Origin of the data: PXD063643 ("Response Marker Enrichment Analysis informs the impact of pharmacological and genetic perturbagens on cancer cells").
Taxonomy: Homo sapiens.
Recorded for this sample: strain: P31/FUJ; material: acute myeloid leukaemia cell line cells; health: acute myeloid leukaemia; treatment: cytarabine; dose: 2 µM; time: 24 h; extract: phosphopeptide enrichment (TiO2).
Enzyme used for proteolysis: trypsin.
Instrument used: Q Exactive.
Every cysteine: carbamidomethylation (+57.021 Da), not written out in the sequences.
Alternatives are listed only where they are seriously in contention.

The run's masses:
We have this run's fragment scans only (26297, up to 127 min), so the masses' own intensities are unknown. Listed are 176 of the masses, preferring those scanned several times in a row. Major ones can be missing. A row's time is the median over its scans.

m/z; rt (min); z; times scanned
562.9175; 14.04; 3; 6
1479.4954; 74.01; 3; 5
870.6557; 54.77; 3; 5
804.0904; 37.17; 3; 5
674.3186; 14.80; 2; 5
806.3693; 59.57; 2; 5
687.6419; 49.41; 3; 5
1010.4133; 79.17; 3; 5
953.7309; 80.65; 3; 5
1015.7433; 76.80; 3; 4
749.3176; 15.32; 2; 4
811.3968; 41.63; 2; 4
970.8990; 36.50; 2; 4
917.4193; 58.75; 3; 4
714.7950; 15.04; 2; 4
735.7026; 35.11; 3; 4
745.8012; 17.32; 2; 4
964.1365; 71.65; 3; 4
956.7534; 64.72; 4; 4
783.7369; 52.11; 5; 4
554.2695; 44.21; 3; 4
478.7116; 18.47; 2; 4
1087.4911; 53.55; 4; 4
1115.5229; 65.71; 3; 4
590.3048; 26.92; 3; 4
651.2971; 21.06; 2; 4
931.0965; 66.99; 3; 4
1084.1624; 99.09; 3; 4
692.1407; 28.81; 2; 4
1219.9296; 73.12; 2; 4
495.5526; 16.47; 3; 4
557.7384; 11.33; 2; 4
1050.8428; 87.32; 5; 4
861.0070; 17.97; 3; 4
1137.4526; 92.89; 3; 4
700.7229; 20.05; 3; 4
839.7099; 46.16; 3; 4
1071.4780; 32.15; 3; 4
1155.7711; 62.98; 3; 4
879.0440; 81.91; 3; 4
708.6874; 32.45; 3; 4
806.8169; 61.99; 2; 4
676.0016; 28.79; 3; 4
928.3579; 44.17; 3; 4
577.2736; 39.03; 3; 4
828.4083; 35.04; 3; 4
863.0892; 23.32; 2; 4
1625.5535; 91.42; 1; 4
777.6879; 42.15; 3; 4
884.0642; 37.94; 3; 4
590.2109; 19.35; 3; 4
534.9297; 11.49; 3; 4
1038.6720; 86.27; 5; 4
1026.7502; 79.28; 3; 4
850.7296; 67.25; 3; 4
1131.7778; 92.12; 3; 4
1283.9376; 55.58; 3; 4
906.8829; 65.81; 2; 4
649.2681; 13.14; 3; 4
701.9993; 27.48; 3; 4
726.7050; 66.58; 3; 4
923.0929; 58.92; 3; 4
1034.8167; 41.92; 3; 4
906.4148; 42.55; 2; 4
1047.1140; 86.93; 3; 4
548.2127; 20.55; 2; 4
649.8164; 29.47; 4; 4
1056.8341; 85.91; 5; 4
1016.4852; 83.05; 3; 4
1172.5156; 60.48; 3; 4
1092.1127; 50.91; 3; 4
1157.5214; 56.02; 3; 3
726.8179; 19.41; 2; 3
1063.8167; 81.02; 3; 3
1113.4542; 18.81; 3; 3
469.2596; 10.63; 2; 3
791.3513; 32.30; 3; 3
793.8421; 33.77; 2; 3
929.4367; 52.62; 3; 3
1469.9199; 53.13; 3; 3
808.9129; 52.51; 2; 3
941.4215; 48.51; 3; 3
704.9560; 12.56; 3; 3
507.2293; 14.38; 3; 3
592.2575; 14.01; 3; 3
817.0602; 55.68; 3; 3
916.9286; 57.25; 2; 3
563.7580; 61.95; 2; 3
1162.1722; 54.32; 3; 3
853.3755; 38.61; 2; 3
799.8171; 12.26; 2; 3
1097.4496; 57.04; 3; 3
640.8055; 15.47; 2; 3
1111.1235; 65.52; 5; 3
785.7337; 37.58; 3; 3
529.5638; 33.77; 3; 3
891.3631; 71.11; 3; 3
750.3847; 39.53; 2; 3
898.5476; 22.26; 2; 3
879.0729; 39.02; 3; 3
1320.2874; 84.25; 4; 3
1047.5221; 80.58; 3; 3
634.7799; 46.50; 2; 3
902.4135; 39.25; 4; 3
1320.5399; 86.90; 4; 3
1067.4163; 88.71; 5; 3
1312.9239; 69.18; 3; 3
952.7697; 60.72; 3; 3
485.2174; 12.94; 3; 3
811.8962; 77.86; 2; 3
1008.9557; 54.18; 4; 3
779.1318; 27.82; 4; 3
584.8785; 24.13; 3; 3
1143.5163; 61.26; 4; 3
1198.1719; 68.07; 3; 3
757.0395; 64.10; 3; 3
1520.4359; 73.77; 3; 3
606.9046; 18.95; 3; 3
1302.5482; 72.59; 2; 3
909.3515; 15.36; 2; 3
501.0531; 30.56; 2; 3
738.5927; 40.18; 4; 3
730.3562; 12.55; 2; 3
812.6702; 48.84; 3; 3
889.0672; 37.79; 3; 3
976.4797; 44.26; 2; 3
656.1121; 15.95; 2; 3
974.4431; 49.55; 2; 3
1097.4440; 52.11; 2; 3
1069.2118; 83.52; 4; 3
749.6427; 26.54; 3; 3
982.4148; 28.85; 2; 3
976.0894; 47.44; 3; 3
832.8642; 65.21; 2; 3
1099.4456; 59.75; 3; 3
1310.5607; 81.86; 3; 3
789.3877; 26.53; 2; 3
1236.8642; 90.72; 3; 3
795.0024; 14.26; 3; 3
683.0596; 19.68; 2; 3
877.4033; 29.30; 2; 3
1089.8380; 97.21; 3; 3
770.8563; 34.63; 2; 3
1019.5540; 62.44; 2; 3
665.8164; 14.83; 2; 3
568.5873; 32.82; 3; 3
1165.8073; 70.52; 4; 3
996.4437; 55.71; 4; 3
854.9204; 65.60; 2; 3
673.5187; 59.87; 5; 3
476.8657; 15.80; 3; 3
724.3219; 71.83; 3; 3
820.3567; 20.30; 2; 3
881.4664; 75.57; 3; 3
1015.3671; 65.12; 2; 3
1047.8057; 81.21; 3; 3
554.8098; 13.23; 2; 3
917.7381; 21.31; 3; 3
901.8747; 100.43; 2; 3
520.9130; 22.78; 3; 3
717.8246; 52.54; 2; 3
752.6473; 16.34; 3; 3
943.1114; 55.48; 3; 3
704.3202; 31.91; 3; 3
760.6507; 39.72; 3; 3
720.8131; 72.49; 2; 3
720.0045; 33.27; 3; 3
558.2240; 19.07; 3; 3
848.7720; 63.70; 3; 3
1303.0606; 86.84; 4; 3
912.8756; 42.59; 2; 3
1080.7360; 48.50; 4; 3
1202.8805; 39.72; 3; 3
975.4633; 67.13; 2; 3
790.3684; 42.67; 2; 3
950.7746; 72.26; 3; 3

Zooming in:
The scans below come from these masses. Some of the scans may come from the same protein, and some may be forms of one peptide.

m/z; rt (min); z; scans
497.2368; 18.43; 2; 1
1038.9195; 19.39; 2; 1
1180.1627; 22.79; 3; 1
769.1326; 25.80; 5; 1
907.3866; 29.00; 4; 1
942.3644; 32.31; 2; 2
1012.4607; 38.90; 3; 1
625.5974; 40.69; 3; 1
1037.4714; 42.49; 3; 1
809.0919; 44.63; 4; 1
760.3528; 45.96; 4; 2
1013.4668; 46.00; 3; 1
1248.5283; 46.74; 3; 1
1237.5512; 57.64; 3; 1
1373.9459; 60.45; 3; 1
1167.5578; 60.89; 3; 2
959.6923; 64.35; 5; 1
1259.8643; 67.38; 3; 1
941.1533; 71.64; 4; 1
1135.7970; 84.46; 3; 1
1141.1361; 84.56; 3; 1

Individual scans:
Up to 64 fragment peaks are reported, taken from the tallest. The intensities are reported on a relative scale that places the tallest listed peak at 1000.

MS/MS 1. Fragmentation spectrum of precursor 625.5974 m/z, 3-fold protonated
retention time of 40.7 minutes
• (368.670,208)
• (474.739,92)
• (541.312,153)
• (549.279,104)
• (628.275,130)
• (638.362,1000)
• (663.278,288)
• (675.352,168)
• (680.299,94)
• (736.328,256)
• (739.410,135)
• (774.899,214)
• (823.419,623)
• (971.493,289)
Ion assignments: 736.328 = y6; 368.670 = y6^2; 663.278 = b6; 541.312 = y5-H3PO4; 638.362 = y6-H3PO4; 739.410 = y7-H3PO4
Potential peptides:
#1 TPSS[Phospho]PLQSCTPSLS[Phospho]PR - 0.30
#2 T[Phospho]PSSPLQSCTPSLS[Phospho]PR - 0.25
#3 TPSS[Phospho]PLQSCTPS[Phospho]LSPR - 0.10
#4 T[Phospho]PSSPLQSCTPS[Phospho]LSPR - 0.10
Same sequence; the site is what is uncertain.

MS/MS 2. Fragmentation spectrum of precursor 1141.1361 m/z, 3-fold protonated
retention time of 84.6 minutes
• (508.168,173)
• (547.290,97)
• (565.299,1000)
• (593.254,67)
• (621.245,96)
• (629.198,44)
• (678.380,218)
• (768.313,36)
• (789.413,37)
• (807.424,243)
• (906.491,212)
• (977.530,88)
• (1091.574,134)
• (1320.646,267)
Ion assignments: 565.299 = y5; 678.380 = y6 +I; 807.424 = y7 +E; 906.491 = y8 +V; 977.530 = y9 +A; 1091.574 = y10 +N; 1320.646 = y12 +ND; 508.168 = b4; 621.245 = b5 +L; 768.313 = b6 +F; 547.290 = y5-H2O; 789.413 = y7-H2O; 593.254 = a5
Potential peptides:
#1 DYNDLFDGDDM[Oxidation]S[Phospho]NAGDFLNDNAVEIPSFSK - 0.90

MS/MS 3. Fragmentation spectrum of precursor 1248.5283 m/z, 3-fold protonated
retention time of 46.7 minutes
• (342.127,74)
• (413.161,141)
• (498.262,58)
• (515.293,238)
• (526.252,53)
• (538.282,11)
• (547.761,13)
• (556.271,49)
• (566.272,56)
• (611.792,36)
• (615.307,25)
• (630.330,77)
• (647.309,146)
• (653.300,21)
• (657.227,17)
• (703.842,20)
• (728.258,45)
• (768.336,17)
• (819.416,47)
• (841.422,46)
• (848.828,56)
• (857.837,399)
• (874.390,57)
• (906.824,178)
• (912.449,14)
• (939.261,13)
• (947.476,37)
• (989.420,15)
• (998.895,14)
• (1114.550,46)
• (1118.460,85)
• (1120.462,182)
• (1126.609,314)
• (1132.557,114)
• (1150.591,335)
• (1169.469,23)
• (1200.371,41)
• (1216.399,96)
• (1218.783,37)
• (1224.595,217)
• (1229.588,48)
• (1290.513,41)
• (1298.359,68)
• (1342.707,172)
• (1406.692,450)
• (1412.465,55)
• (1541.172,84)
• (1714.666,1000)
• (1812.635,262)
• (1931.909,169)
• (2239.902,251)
Ion assignments: 515.293 = y4; 630.330 = y5 +D; 874.390 = y7 +ED; 989.420 = y8 +D; 1118.460 = y9 +E; 1290.513 = y11 +GD; 1812.635 = y15; 906.824 = y15^2; 998.895 = y17^2 +AI; 566.272 = b5; 819.416 = b8 +PGV; 947.476 = b9 +Q; 547.761 = b10^2 +M[Oxidation]; 611.792 = b11^2 +Q; 647.309 = b12^2 +A; 1406.692 = b13 +I; 703.842 = b13^2; 1931.909 = b18; 498.262 = y4-NH3; 1714.666 = y15-H3PO4; 857.837 = y15-H3PO4^2; 2239.902 = y20-H3PO4; 1120.462 = y20-H3PO4^2; 538.282 = a5; 342.127 = internal PED; 526.252 = internal PEDAI
Potential peptides:
#1 M[Oxidation]LPHAPGVQM[Oxidation]QAIPEDAIPEES[Phospho]GDEDEDDPDKR - 0.90

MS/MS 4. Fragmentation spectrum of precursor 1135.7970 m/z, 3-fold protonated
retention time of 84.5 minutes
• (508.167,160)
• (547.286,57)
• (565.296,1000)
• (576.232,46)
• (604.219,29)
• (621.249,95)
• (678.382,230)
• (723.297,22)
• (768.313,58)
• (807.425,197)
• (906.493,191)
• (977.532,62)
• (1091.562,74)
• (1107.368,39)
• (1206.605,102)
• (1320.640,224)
Compared with scan 2, the neutral mass is about 16.02 Da lighter. Shared peaks include scan 2's b6, y5, y6, y7, y8, y9, y10 and y12.
Ion assignments: 565.296 = y5; 678.382 = y6 +I; 807.425 = y7 +E; 906.493 = y8 +V; 977.532 = y9 +A; 1091.562 = y10 +N; 1206.605 = y11 +D; 1320.640 = y12 +N; 508.167 = b4; 621.249 = b5 +L; 768.313 = b6 +F; 547.286 = y5-H2O; 604.219 = b5-NH3
Potential peptides:
#1 DYNDLFDGDDMS[Phospho]NAGDFLNDNAVEIPSFSK - 0.90

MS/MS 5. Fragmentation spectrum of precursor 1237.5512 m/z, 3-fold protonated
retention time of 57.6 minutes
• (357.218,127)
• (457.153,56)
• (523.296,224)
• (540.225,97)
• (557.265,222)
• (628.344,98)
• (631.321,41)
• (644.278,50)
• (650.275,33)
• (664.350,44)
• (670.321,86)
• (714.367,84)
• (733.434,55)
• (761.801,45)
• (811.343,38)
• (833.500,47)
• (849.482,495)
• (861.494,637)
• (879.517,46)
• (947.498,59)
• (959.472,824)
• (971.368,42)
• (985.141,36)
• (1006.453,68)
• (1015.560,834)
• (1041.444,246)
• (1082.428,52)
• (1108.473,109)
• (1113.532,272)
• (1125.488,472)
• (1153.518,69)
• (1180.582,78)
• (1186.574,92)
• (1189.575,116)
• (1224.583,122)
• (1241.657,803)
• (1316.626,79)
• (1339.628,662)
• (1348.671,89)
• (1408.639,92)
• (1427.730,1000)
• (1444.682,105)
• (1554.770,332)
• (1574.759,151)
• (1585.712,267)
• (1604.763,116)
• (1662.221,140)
Ion assignments: 849.482 = y7; 1113.532 = y9 +PS[Phospho]; 557.265 = y9^2; 1339.628 = y11 +PE; 670.321 = y11^2; 357.218 = b3 +SRI; 959.472 = b8; 1316.626 = b11 +PEM; 1444.682 = b12 +Q; 1015.560 = y9-H3PO4; 1224.583 = y10-H2O; 1241.657 = y11-H3PO4; 1554.770 = y14-H3PO4; 1125.488 = y20-NH3^2; 523.296 = b5-H3PO4; 733.434 = b7-H3PO4; 861.494 = b8-H3PO4; 1585.712 = b14-NH3; 457.153 = internal PDDE; 540.225 = internal PSEPE
Potential peptides:
#1 SRIPS[Phospho]PLQPEMQGTPDDEPSEPEPS[Phospho]PSTLIYR - 0.80
#2 S[Phospho]RIPSPLQPEMQGTPDDEPSEPEPS[Phospho]PSTLIYR - 0.10
Same sequence; the site is what is uncertain.

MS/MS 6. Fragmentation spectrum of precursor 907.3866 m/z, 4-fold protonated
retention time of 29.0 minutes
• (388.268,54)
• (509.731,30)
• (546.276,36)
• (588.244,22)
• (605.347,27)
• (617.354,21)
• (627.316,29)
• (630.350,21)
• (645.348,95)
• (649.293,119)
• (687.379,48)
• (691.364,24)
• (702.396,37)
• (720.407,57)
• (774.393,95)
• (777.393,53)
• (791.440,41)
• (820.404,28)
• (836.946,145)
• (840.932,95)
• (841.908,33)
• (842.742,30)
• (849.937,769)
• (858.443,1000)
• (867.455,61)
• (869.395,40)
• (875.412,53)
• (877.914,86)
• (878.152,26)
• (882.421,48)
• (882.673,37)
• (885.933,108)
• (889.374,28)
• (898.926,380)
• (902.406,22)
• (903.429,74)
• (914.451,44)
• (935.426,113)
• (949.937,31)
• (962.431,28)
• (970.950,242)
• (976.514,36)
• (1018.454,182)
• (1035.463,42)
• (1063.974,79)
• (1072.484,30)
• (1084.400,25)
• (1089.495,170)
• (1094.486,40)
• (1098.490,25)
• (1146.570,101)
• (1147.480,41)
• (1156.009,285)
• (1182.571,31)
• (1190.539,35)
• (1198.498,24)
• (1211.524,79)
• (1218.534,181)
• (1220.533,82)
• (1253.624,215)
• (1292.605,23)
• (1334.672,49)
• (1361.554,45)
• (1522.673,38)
Ion assignments: 649.293 = y6; 777.393 = y7 +K; 914.451 = y8 +H; 1253.624 = y11 +PEI; 627.316 = y11^2; 691.364 = y12^2 +K; 820.404 = y14^2 +EE; 877.914 = y15^2 +D; 935.426 = y16^2 +D; 970.950 = y17^2 +A; 1035.463 = y18^2 +E; 1063.974 = y19^2 +G; 1147.480 = y20^2 +S[Phospho]; 546.276 = b4; 645.348 = b5 +V; 774.393 = b6 +E; 903.429 = b7 +E; 1018.454 = b8 +D; 509.731 = b8^2; 1089.495 = b9 +A; 1218.534 = b10 +E; 869.395 = y15-NH3^2; 962.431 = y17-NH3^2; 1098.490 = y20-H3PO4^2; 1156.009 = y21-H3PO4^2; 1220.533 = y22-H3PO4^2; 617.354 = a5; 1190.539 = a10; 702.396 = internal PEIHKP
Potential peptides:
#1 FRNQVEEDAEDS[Phospho]GEADDEEKPEIHKPGQNSF - 0.99

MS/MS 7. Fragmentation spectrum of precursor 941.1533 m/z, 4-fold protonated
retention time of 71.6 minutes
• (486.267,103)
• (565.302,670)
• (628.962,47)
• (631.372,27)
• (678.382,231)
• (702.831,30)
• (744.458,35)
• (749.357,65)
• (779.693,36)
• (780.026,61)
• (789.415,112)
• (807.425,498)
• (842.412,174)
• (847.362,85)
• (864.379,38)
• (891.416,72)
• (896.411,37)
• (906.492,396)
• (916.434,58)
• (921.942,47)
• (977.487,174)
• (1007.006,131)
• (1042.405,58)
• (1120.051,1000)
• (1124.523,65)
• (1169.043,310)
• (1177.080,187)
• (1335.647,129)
Against scan 4, the neutral mass is about 356.21 Da heavier. The peaks in common include scan 4's y5, y6, y7 and y8. Shifted by that mass: that scan's b4 to 864.379 (b7 here), b6 to 1124.523 (b9 here).
Ion assignments: 565.302 = y5; 678.382 = y6 +I; 807.425 = y7 +E; 906.492 = y8 +V; 749.357 = b6; 864.379 = b7 +D; 1124.523 = b9 +LF; 789.415 = y7-H2O; 1042.405 = b19-H3PO4^2
Potential peptides:
#1 VEKDYNDLFDGDDMS[Phospho]NAGDFLNDNAVEIPSFSK - 0.90

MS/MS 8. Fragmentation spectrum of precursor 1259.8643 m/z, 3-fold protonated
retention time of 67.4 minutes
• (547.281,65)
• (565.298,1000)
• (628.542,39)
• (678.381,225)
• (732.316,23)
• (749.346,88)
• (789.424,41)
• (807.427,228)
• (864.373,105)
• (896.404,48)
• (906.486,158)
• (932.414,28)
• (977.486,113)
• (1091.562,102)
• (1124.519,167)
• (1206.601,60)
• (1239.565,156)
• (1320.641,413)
Against scan 7, the neutral mass is about 15.99 Da heavier. The peaks in common include that scan's b6, b7, b9, y5, y6, y7 and y8.
Ion assignments: 565.298 = y5; 678.381 = y6 +I; 807.427 = y7 +E; 906.486 = y8 +V; 1091.562 = y10 +NA; 1206.601 = y11 +D; 1320.641 = y12 +N; 749.346 = b6; 864.373 = b7 +D; 1124.519 = b9 +LF; 1239.565 = b10 +D; 547.281 = y5-H2O; 732.316 = b6-NH3
Potential peptides:
#1 VEKDYNDLFDGDDM[Oxidation]S[Phospho]NAGDFLNDNAVEIPSFSK - 0.90

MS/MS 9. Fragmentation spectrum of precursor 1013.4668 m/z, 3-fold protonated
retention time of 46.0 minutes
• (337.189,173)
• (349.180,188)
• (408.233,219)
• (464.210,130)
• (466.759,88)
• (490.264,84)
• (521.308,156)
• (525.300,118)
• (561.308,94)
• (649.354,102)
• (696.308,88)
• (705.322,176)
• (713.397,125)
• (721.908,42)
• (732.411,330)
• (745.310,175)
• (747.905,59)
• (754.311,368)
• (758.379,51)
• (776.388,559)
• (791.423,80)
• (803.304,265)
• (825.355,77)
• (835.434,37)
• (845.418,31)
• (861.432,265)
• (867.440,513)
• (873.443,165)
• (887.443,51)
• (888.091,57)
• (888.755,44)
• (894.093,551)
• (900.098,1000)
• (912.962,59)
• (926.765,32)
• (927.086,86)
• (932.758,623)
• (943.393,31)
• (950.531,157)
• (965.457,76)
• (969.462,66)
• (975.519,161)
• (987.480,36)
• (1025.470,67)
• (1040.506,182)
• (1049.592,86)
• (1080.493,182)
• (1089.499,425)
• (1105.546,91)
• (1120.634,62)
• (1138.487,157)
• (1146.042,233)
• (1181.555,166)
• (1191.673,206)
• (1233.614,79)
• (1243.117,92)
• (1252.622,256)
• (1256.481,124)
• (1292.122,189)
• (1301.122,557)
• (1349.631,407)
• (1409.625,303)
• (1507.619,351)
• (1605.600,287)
Ion assignments: 349.180 = y3 +SSR; 464.210 = y4 +D; 776.388 = y7 +PSK; 943.393 = y8 +S[Phospho]; 1605.600 = y14; 803.304 = y14^2; 1138.487 = y22^2; 932.758 = y28^3; 758.379 = y7-H2O; 845.418 = y8-H3PO4; 1507.619 = y14-H3PO4; 754.311 = y14-H3PO4^2; 825.355 = y16-H3PO4^2; 1025.470 = y20-H3PO4^2; 1089.499 = y22-H3PO4^2; 1146.042 = y23-H3PO4^2; 1181.555 = y24-H3PO4^2; 1301.122 = y27-H3PO4^2; 490.264 = b5-H2O; 561.308 = b6-H2O; 337.189 = internal PPAA; 521.308 = internal PPAAAI
Potential peptides:
#1 ELPPAAAIGATSLVAAPHS[Phospho]SSSS[Phospho]PSKDSSR - 0.35
#2 ELPPAAAIGATSLVAAPHSS[Phospho]SSS[Phospho]PSKDSSR - 0.30
#3 ELPPAAAIGATSLVAAPHSSS[Phospho]SS[Phospho]PSKDSSR - 0.20
#4 ELPPAAAIGATSLVAAPHSSSS[Phospho]S[Phospho]PSKDSSR - 0.05
Same sequence; the site is what is uncertain.

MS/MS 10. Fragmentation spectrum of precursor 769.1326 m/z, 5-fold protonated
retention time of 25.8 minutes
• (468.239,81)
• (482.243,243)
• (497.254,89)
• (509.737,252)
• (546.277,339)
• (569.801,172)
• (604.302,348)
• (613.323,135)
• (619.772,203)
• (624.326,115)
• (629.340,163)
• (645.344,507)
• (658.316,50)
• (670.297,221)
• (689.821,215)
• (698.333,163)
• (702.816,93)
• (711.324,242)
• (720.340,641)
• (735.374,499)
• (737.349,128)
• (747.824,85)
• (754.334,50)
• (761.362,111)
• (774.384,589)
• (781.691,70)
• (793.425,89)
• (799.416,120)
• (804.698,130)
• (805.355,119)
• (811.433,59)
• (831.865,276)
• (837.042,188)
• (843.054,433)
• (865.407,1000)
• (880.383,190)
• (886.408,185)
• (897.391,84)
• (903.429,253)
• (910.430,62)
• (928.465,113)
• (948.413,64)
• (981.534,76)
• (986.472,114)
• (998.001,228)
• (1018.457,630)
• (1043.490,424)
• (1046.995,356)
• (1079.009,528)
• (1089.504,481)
Ion assignments: 468.239 = y4; 837.042 = y22^3; 546.277 = b4; 645.344 = b5 +V; 774.384 = b6 +E; 903.429 = b7 +E; 1018.457 = b8 +D; 509.737 = b8^2; 1089.504 = b9 +A; 613.323 = y11-NH3^2; 886.408 = b7-NH3
Potential peptides:
#1 FRNQVEEDAEDS[Phospho]GEADDEEKPEIHKPGQNSFSK - 0.40
#2 FRNQVEEDAEDSGEADDEEKPEIHKPGQNS[Phospho]FSK - 0.25
#3 FRNQVEEDAEDSGEADDEEKPEIHKPGQNSFS[Phospho]K - 0.25
Same sequence; the site is what is uncertain.

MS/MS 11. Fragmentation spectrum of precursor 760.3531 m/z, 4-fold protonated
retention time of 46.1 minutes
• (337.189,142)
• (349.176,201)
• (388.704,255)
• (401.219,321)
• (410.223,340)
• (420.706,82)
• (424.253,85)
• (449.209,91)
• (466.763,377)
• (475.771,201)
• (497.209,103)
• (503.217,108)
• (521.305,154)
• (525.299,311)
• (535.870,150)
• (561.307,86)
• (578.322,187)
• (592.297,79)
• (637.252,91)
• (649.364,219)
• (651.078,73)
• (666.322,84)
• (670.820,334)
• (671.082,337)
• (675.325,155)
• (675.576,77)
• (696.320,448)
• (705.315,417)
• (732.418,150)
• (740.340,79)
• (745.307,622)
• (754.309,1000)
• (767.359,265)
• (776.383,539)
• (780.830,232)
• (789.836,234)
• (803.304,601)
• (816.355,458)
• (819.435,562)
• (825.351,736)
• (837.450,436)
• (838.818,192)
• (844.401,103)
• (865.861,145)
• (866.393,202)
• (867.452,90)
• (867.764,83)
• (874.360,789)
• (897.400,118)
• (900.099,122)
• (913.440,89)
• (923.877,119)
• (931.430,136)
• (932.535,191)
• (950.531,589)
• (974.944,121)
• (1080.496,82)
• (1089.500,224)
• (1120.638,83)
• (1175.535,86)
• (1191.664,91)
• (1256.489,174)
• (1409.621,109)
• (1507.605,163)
Ion assignments: 349.176 = y3 +SSR; 592.297 = y5 +KD; 776.383 = y7 +PS; 388.704 = y7^2; 803.304 = y14^2; 535.870 = y14^3; 838.818 = y15^2 +A; 923.877 = y17^2 +VA; 897.400 = b27^3; 637.252 = y12-H3PO4^2; 1507.605 = y14-H3PO4; 754.309 = y14-H3PO4^2; 789.836 = y15-H3PO4^2; 825.351 = y16-H3PO4^2; 931.430 = y18-H3PO4^2; 974.944 = y19-H3PO4^2; 1089.500 = y22-H3PO4^2; 561.307 = b6-H2O; 337.189 = internal PPAA; 424.253 = internal PAAAI; 521.305 = internal PPAAAI
Potential peptides:
#1 ELPPAAAIGATSLVAAPHS[Phospho]SSSS[Phospho]PSKDSSR - 0.15
#2 ELPPAAAIGATSLVAAPHSS[Phospho]SSS[Phospho]PSKDSSR - 0.15
#3 ELPPAAAIGATSLVAAPHSSS[Phospho]SS[Phospho]PSKDSSR - 0.10
#4 ELPPAAAIGATSLVAAPHSSSS[Phospho]S[Phospho]PSKDSSR - 0.10
Same sequence; the site is what is uncertain.

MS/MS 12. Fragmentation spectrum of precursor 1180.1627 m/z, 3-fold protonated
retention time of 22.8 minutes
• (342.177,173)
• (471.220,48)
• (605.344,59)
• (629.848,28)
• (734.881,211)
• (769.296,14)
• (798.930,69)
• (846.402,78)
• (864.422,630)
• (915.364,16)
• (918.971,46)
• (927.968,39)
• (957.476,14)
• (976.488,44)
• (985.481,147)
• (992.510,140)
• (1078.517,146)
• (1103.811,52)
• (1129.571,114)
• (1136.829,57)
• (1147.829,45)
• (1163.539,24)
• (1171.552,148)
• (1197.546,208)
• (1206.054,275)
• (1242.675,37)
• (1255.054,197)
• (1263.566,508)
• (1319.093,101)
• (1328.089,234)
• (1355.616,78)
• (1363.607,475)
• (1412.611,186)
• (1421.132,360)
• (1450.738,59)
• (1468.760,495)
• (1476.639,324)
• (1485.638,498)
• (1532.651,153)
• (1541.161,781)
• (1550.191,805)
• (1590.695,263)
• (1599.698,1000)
Ion assignments: 864.422 = y8; 992.510 = y9 +K; 1129.571 = y10 +H; 1242.675 = y11 +I; 1468.760 = y13 +PE; 734.881 = y13^2; 798.930 = y14^2 +K; 927.968 = y16^2 +EE; 985.481 = y17^2 +D; 1078.517 = y19^2 +AD; 1171.552 = y21^2 +GE; 1255.054 = y22^2 +S[Phospho]; 1412.611 = y25^2 +AED; 342.177 = b3 +NQV; 471.220 = b4 +E; 915.364 = b8; 846.402 = y8-H2O; 1450.738 = y13-H2O; 918.971 = y16-H2O^2; 976.488 = y17-H2O^2; 1206.054 = y22-H3PO4^2; 1263.566 = y23-H3PO4^2; 1328.089 = y24-H3PO4^2; 1363.607 = y25-H3PO4^2; 1421.132 = y26-H3PO4^2; 1485.638 = y27-H3PO4^2; 1550.191 = y28-H3PO4^2; 1599.698 = y29-H3PO4^2; 769.296 = b7-NH3; 605.344 = internal PEIHK
Potential peptides:
#1 NQVEEDAEDS[Phospho]GEADDEEKPEIHKPGQNSFSK - 0.99

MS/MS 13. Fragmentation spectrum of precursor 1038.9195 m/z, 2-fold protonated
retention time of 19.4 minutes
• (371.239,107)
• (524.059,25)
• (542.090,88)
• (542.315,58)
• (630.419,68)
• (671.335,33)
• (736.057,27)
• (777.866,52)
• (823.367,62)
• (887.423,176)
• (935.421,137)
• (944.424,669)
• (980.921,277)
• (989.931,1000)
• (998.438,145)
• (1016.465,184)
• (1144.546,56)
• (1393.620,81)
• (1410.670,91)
Ion assignments: 371.239 = y3 +PVR; 542.315 = y5 +GN; 671.335 = y6 +E; 887.423 = y8 +SE; 1016.465 = y9 +E; 1144.546 = y10 +K; 998.438 = y9-H2O; 823.367 = y15-H3PO4^2; 989.931 = precursor-H3PO4^2
Potential peptides:
#1 GFEGS[Phospho]CSQKESEEGNPVR - 0.45
#2 GFEGSCS[Phospho]QKESEEGNPVR - 0.45
Same sequence; the site is what is uncertain.

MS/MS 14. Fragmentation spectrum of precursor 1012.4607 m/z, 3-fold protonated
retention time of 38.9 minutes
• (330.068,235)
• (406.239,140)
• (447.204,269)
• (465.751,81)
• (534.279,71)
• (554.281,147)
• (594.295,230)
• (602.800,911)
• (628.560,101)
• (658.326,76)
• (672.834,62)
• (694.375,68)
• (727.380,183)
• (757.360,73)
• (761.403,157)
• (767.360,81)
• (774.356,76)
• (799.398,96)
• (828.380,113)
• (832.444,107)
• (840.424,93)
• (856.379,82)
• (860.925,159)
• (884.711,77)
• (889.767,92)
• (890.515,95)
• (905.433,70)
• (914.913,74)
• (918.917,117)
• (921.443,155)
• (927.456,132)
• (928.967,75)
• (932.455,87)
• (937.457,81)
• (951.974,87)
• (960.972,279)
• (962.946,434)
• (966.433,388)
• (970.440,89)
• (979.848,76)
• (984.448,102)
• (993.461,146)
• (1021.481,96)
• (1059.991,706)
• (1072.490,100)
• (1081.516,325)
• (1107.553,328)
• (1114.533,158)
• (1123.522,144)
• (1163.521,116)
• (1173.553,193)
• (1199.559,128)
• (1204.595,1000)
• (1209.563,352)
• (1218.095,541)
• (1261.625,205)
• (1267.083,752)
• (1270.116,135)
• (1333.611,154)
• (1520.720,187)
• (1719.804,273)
Ion assignments: 534.279 = y5; 761.403 = y7 +NL; 832.444 = y8 +A; 1199.559 = y11 +SS[Phospho]I; 1520.720 = y14 +PHS; 1059.991 = y20^2; 1267.083 = y24^2; 918.917 = b18^2; 1209.563 = y23-H2O^2; 1218.095 = y24-H3PO4^2; 1261.625 = y25-H3PO4^2
Potential peptides:
#1 NVDSSPETSPSVSPMPHSSS[Phospho]IANLQTASK - 0.50
#2 NVDSSPETSPSVSPMPHSS[Phospho]SIANLQTASK - 0.30
Same sequence; the site is what is uncertain.

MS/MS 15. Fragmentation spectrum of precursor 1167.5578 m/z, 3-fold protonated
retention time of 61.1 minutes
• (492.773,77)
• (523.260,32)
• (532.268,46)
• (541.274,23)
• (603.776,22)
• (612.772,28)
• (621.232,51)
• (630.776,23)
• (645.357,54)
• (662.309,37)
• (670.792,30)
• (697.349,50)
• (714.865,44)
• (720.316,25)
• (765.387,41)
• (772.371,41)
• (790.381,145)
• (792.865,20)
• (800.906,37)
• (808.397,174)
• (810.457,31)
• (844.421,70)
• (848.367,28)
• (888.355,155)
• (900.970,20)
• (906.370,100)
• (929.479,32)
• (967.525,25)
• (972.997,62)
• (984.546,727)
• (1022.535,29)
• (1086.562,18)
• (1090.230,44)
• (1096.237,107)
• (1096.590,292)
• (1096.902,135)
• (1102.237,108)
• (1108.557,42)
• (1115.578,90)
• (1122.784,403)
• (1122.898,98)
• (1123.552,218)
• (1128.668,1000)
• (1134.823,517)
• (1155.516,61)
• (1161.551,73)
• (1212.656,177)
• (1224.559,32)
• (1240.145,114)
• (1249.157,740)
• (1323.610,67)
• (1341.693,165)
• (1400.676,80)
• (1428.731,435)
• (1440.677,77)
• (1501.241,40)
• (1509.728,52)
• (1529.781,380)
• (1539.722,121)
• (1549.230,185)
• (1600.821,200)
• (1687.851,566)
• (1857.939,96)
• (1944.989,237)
Ion assignments: 532.268 = y4; 645.357 = y5 +I; 984.546 = y8 +PNK; 492.773 = y8^2; 1212.656 = y10 +DI; 1341.693 = y11 +E; 1428.731 = y12 +S; 714.865 = y12^2; 1529.781 = y13 +T; 765.387 = y13^2; 1600.821 = y14 +A; 800.906 = y14^2; 1687.851 = y15 +S; 844.421 = y15^2; 900.970 = y16^2 +I; 1857.939 = y17 +G; 929.479 = y17^2; 1944.989 = y18 +S; 972.997 = y18^2; 1022.535 = y19^2 +V; 1115.578 = y21^2 +SV; 1249.157 = y24^2 +PGL; 967.525 = y8-NH3; 1240.145 = y24-H2O^2; 1501.241 = y28-NH3^2; 541.274 = b5-H3PO4; 621.232 = b5-H2O; 906.370 = b8-H3PO4; 630.776 = b12-H3PO4^2; 1161.551 = precursor-H2O^3; 697.349 = internal PNKIED
Potential peptides:
#1 EVS[Phospho]SRPST[Phospho]PGLSVVSGISATSEDIPNKIEDLR - 0.40
#2 EVSS[Phospho]RPST[Phospho]PGLSVVSGISATSEDIPNKIEDLR - 0.25
#3 EVS[Phospho]SRPS[Phospho]TPGLSVVSGISATSEDIPNKIEDLR - 0.10
#4 EVSSRPS[Phospho]T[Phospho]PGLSVVSGISATSEDIPNKIEDLR - 0.10
Same sequence; the site is what is uncertain.

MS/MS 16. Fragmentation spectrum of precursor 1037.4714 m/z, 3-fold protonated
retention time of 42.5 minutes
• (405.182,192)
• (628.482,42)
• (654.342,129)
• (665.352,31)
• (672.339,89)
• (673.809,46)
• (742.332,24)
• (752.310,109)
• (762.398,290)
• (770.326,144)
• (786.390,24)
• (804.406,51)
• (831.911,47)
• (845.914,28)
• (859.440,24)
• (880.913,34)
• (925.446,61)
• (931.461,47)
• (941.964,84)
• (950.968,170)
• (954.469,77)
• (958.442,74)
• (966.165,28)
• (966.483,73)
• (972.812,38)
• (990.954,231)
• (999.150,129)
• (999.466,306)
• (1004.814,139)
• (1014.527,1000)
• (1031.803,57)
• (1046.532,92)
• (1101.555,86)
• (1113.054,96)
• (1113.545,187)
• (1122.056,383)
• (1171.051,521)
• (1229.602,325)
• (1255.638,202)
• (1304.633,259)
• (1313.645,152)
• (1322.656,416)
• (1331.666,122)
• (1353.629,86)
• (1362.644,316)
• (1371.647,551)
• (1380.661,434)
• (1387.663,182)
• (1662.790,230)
Ion assignments: none made
Potential peptides: unassigned

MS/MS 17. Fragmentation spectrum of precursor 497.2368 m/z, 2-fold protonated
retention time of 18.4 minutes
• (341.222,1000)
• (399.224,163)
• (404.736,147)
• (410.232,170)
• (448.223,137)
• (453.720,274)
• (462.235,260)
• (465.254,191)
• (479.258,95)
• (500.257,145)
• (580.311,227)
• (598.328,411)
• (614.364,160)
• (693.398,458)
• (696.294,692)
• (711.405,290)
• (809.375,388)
Ion assignments: 341.222 = y3 +PPK; 696.294 = y6 +TSS[Phospho]; 809.375 = y7 +I; 453.720 = y8^2 +P; 399.224 = b4; 711.405 = y7-H3PO4; 404.736 = y8-H3PO4^2
Potential peptides:
#1 SPITSS[Phospho]PPK - 0.85
#2 SPITS[Phospho]SPPK - 0.10
Same sequence; the site is what is uncertain.

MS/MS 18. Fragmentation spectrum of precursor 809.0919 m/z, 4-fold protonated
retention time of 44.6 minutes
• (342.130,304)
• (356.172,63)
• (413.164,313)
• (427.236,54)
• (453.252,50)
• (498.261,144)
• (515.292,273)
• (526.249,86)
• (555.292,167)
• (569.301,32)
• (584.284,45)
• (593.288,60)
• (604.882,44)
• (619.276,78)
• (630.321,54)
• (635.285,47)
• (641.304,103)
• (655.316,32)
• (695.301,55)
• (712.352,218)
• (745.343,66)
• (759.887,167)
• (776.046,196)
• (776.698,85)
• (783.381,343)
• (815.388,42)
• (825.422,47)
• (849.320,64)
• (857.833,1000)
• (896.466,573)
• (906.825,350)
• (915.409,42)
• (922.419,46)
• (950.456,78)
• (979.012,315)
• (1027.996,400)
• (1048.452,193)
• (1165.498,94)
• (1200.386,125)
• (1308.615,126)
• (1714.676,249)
Against scan 3, the neutral mass is about 510.22 Da lighter. The peaks in common include scan 3's y4, y5 and y15^2. Shifted by that mass: that scan's b13 to 896.466 (b9 here).
Ion assignments: 515.292 = y4; 630.321 = y5 +D; 745.343 = y6 +D; 906.825 = y15^2; 604.882 = y15^3; 453.252 = b5; 584.284 = b6 +M; 712.352 = b7 +Q; 783.381 = b8 +A; 896.466 = b9 +I; 1308.615 = b13; 498.261 = y4-NH3; 1714.676 = y15-H3PO4; 857.833 = y15-H3PO4^2; 342.130 = internal PED; 413.164 = internal PEDA; 526.249 = internal PEDAI; 641.304 = internal PGVQMQ
Potential peptides:
#1 APGVQMQAIPEDAIPEES[Phospho]GDEDEDDPDKR - 0.90

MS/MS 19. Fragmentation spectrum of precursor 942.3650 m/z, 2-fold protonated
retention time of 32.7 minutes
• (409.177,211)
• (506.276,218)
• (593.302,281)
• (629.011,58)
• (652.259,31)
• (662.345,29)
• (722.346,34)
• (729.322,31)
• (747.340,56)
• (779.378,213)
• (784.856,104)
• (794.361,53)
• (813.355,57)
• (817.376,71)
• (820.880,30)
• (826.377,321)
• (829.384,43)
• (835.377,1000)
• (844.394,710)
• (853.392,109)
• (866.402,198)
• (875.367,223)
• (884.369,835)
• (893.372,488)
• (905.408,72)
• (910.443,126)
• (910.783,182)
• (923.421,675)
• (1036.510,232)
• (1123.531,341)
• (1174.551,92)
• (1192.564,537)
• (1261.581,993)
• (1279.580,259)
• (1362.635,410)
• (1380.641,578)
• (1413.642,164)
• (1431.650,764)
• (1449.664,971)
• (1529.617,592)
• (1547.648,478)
Ion assignments: 506.276 = y4; 593.302 = y5 +S; 722.346 = y6 +E; 779.378 = y7 +G; 866.402 = y8 +S; 923.421 = y9 +G; 1036.510 = y10 +L; 1123.531 = y11 +S; 905.408 = y9-H2O; 1192.564 = y12-H3PO4; 1279.580 = y13-H3PO4; 1380.641 = y14-H3PO4; 1547.648 = y15-H3PO4; 409.177 = b4-H3PO4; 893.372 = precursor-H3PO4^2
Potential peptides:
#1 THS[Phospho]TSS[Phospho]SLGSGESPFSR - 0.50
#2 T[Phospho]HSTSS[Phospho]SLGSGESPFSR - 0.30
#3 THS[Phospho]TSSS[Phospho]LGSGESPFSR - 0.05
Same sequence; the site is what is uncertain.

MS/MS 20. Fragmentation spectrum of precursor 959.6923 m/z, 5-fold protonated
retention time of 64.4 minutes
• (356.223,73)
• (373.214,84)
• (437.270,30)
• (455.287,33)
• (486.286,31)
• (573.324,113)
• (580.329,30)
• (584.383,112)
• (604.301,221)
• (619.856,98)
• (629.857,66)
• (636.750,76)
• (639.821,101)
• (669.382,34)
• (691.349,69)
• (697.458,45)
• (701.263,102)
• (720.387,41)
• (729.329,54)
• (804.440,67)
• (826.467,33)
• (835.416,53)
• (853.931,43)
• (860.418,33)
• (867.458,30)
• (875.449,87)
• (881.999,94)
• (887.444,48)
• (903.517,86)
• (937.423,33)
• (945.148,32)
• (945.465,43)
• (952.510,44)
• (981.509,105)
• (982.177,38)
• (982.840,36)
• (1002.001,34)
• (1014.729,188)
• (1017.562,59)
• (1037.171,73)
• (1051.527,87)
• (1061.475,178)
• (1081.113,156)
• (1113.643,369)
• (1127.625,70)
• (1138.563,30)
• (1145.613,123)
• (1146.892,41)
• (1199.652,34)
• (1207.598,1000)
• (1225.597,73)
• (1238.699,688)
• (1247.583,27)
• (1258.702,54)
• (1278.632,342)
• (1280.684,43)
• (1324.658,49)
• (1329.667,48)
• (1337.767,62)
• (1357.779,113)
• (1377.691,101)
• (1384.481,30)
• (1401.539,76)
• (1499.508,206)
Ion assignments: 1017.562 = y16^2; 952.510 = y15-NH3^2
Potential peptides:
#1 SPVLQYLYYLAQIPIAM[Oxidation]S[Phospho]PLSNNSLFLEYSKNPLREFLHK isolated at M+1 - 0.20
#2 SPVLQYLYYLAQIPIAM[Oxidation]S[Phospho]PLSN[Deamidated]NSLFLEYSKNPLREFLHK - 0.10
#3 SPVLQYLYYLAQIPIAM[Oxidation]S[Phospho]PLSNN[Deamidated]SLFLEYSKNPLREFLHK - 0.10
#4 SPVLQYLYYLAQIPIAM[Oxidation]SPLSNNS[Phospho]LFLEYSKNPLREFLHK isolated at M+1 - 0.05

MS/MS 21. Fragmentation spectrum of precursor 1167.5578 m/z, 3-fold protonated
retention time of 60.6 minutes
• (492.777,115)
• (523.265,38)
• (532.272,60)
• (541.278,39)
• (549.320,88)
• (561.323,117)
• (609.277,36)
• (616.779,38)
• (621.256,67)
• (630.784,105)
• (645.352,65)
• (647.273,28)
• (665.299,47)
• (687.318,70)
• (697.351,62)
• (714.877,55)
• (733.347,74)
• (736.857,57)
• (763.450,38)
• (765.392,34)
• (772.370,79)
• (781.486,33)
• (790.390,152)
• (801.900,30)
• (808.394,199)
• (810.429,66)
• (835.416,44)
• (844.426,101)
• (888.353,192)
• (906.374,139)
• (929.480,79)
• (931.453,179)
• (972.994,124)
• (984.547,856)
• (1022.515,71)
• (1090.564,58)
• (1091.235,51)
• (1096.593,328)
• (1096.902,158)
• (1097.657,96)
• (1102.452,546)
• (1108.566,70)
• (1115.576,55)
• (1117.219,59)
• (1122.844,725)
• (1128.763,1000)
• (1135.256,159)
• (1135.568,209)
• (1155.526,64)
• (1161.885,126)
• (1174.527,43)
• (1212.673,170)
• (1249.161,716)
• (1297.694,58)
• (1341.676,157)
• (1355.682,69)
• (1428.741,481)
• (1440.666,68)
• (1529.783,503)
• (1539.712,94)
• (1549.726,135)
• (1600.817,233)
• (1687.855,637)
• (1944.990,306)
Ion assignments: 532.272 = y4; 645.352 = y5 +I; 984.547 = y8 +PNK; 492.777 = y8^2; 549.320 = y9^2 +I; 1212.673 = y10 +D; 1428.741 = y12 +SE; 714.877 = y12^2; 1529.783 = y13 +T; 765.392 = y13^2; 1600.817 = y14 +A; 1687.855 = y15 +S; 844.426 = y15^2; 929.480 = y17^2 +GI; 1944.990 = y18 +S; 972.994 = y18^2; 1022.515 = y19^2 +V; 1115.576 = y21^2 +SV; 1249.161 = y24^2 +PGL; 1549.726 = b29^2; 835.416 = y15-H2O^2; 541.278 = b5-H3PO4; 906.374 = b8-H3PO4; 630.784 = b12-H3PO4^2; 1161.885 = precursor-NH3^3; 697.351 = internal PNKIED
Potential peptides:
#1 EVSS[Phospho]RPST[Phospho]PGLSVVSGISATSEDIPNKIEDLR - 0.35
#2 EVS[Phospho]SRPST[Phospho]PGLSVVSGISATSEDIPNKIEDLR - 0.30
#3 EVSSRPS[Phospho]T[Phospho]PGLSVVSGISATSEDIPNKIEDLR - 0.10
#4 EVSS[Phospho]RPS[Phospho]TPGLSVVSGISATSEDIPNKIEDLR - 0.10
Same sequence; the site is what is uncertain.

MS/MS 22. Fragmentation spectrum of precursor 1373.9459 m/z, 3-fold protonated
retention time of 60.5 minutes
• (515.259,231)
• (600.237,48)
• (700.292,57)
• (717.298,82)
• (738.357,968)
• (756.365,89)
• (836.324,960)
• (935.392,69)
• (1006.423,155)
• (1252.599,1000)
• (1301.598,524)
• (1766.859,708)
Ion assignments: 515.259 = y4; 836.324 = y7 +PGS[Phospho]; 935.392 = y8 +V; 1006.423 = y9 +A; 1301.598 = y24^2; 717.298 = b7; 738.357 = y7-H3PO4; 756.365 = y14-H2O^2; 1252.599 = y24-H3PO4^2
Potential peptides:
#1 DASQSEVSGENEGNLPSPEEDGFTISLSHVAVPGS[Phospho]PDQR isolated at M+1 - 0.50

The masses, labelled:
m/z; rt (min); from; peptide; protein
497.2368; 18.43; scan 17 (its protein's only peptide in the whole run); SPITSS[Phospho]PPK (site uncertain); LIN52 (rests on one peptide)
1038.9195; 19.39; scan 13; GFEGS[Phospho]CSQKESEEGNPVR (site uncertain); HTATSF1
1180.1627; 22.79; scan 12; NQVEEDAEDS[Phospho]GEADDEEKPEIHKPGQNSFSK; WDHD1
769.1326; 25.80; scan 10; FRNQVEEDAEDS[Phospho]GEADDEEKPEIHKPGQNSFSK (site uncertain); WDHD1
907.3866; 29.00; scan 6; FRNQVEEDAEDS[Phospho]GEADDEEKPEIHKPGQNSF; WDHD1
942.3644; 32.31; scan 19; THS[Phospho]TSS[Phospho]SLGSGESPFSR (site uncertain); NDRG3
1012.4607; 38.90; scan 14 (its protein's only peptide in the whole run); NVDSSPETSPSVSPMPHSSS[Phospho]IANLQTASK (uncertain); DMXL2, if the peptide is right (rests on one peptide)
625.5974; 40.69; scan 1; TPSS[Phospho]PLQSCTPSLS[Phospho]PR (only a guess); ACD, if the peptide is right
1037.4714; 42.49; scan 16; not assigned; -
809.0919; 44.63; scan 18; APGVQMQAIPEDAIPEES[Phospho]GDEDEDDPDKR; HDAC1
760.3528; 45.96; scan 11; ELPPAAAIGATSLVAAPHS[Phospho]SSSS[Phospho]PSKDSSR (only a guess); GAPVD1, if the peptide is right
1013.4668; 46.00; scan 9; ELPPAAAIGATSLVAAPHS[Phospho]SSSS[Phospho]PSKDSSR (site uncertain); GAPVD1
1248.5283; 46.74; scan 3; M[Oxidation]LPHAPGVQM[Oxidation]QAIPEDAIPEES[Phospho]GDEDEDDPDKR; HDAC1
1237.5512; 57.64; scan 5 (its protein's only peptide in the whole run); SRIPS[Phospho]PLQPEMQGTPDDEPSEPEPS[Phospho]PSTLIYR (site uncertain); LIN37 (rests on one peptide)
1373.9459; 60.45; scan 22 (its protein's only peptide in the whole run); DASQSEVSGENEGNLPSPEEDGFTISLSHVAVPGS[Phospho]PDQR isolated at M+1 (uncertain); KIF24, if the peptide is right (rests on one peptide)
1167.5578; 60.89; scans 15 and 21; EVS[Phospho]SRPST[Phospho]PGLSVVSGISATSEDIPNKIEDLR (site uncertain); GAPVD1
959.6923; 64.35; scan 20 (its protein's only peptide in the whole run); SPVLQYLYYLAQIPIAM[Oxidation]S[Phospho]PLSNNSLFLEYSKNPLREFLHK isolated at M+1 (only a guess); AMPD3, if the peptide is right (rests on one peptide)
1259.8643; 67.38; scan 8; VEKDYNDLFDGDDM[Oxidation]S[Phospho]NAGDFLNDNAVEIPSFSK; WDHD1
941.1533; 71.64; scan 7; VEKDYNDLFDGDDMS[Phospho]NAGDFLNDNAVEIPSFSK; WDHD1
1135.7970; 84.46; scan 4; DYNDLFDGDDMS[Phospho]NAGDFLNDNAVEIPSFSK; WDHD1
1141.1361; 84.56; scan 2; DYNDLFDGDDM[Oxidation]S[Phospho]NAGDFLNDNAVEIPSFSK; WDHD1

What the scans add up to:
- Scans 2, 4, 6, 7, 8, 10 and 12: 5 peptides of WD repeat and HMG-box DNA-binding protein 1 (WDHD1, O75717). These scans cover residues 319-351 and 857-889 of its 1129 residues.
- Scans 3 and 18: 2 peptides of Histone deacetylase 1 (HDAC1, Q13547). These scans cover residues 372-404 of its 482 residues.
- Scans 9, 15 and 21: 2 peptides of GTPase-activating protein and VPS9 domain-containing protein 1 (GAPVD1, Q14C86). These scans cover residues 755-786 and 928-957 of its 1478 residues. Scan 11 may belong here too.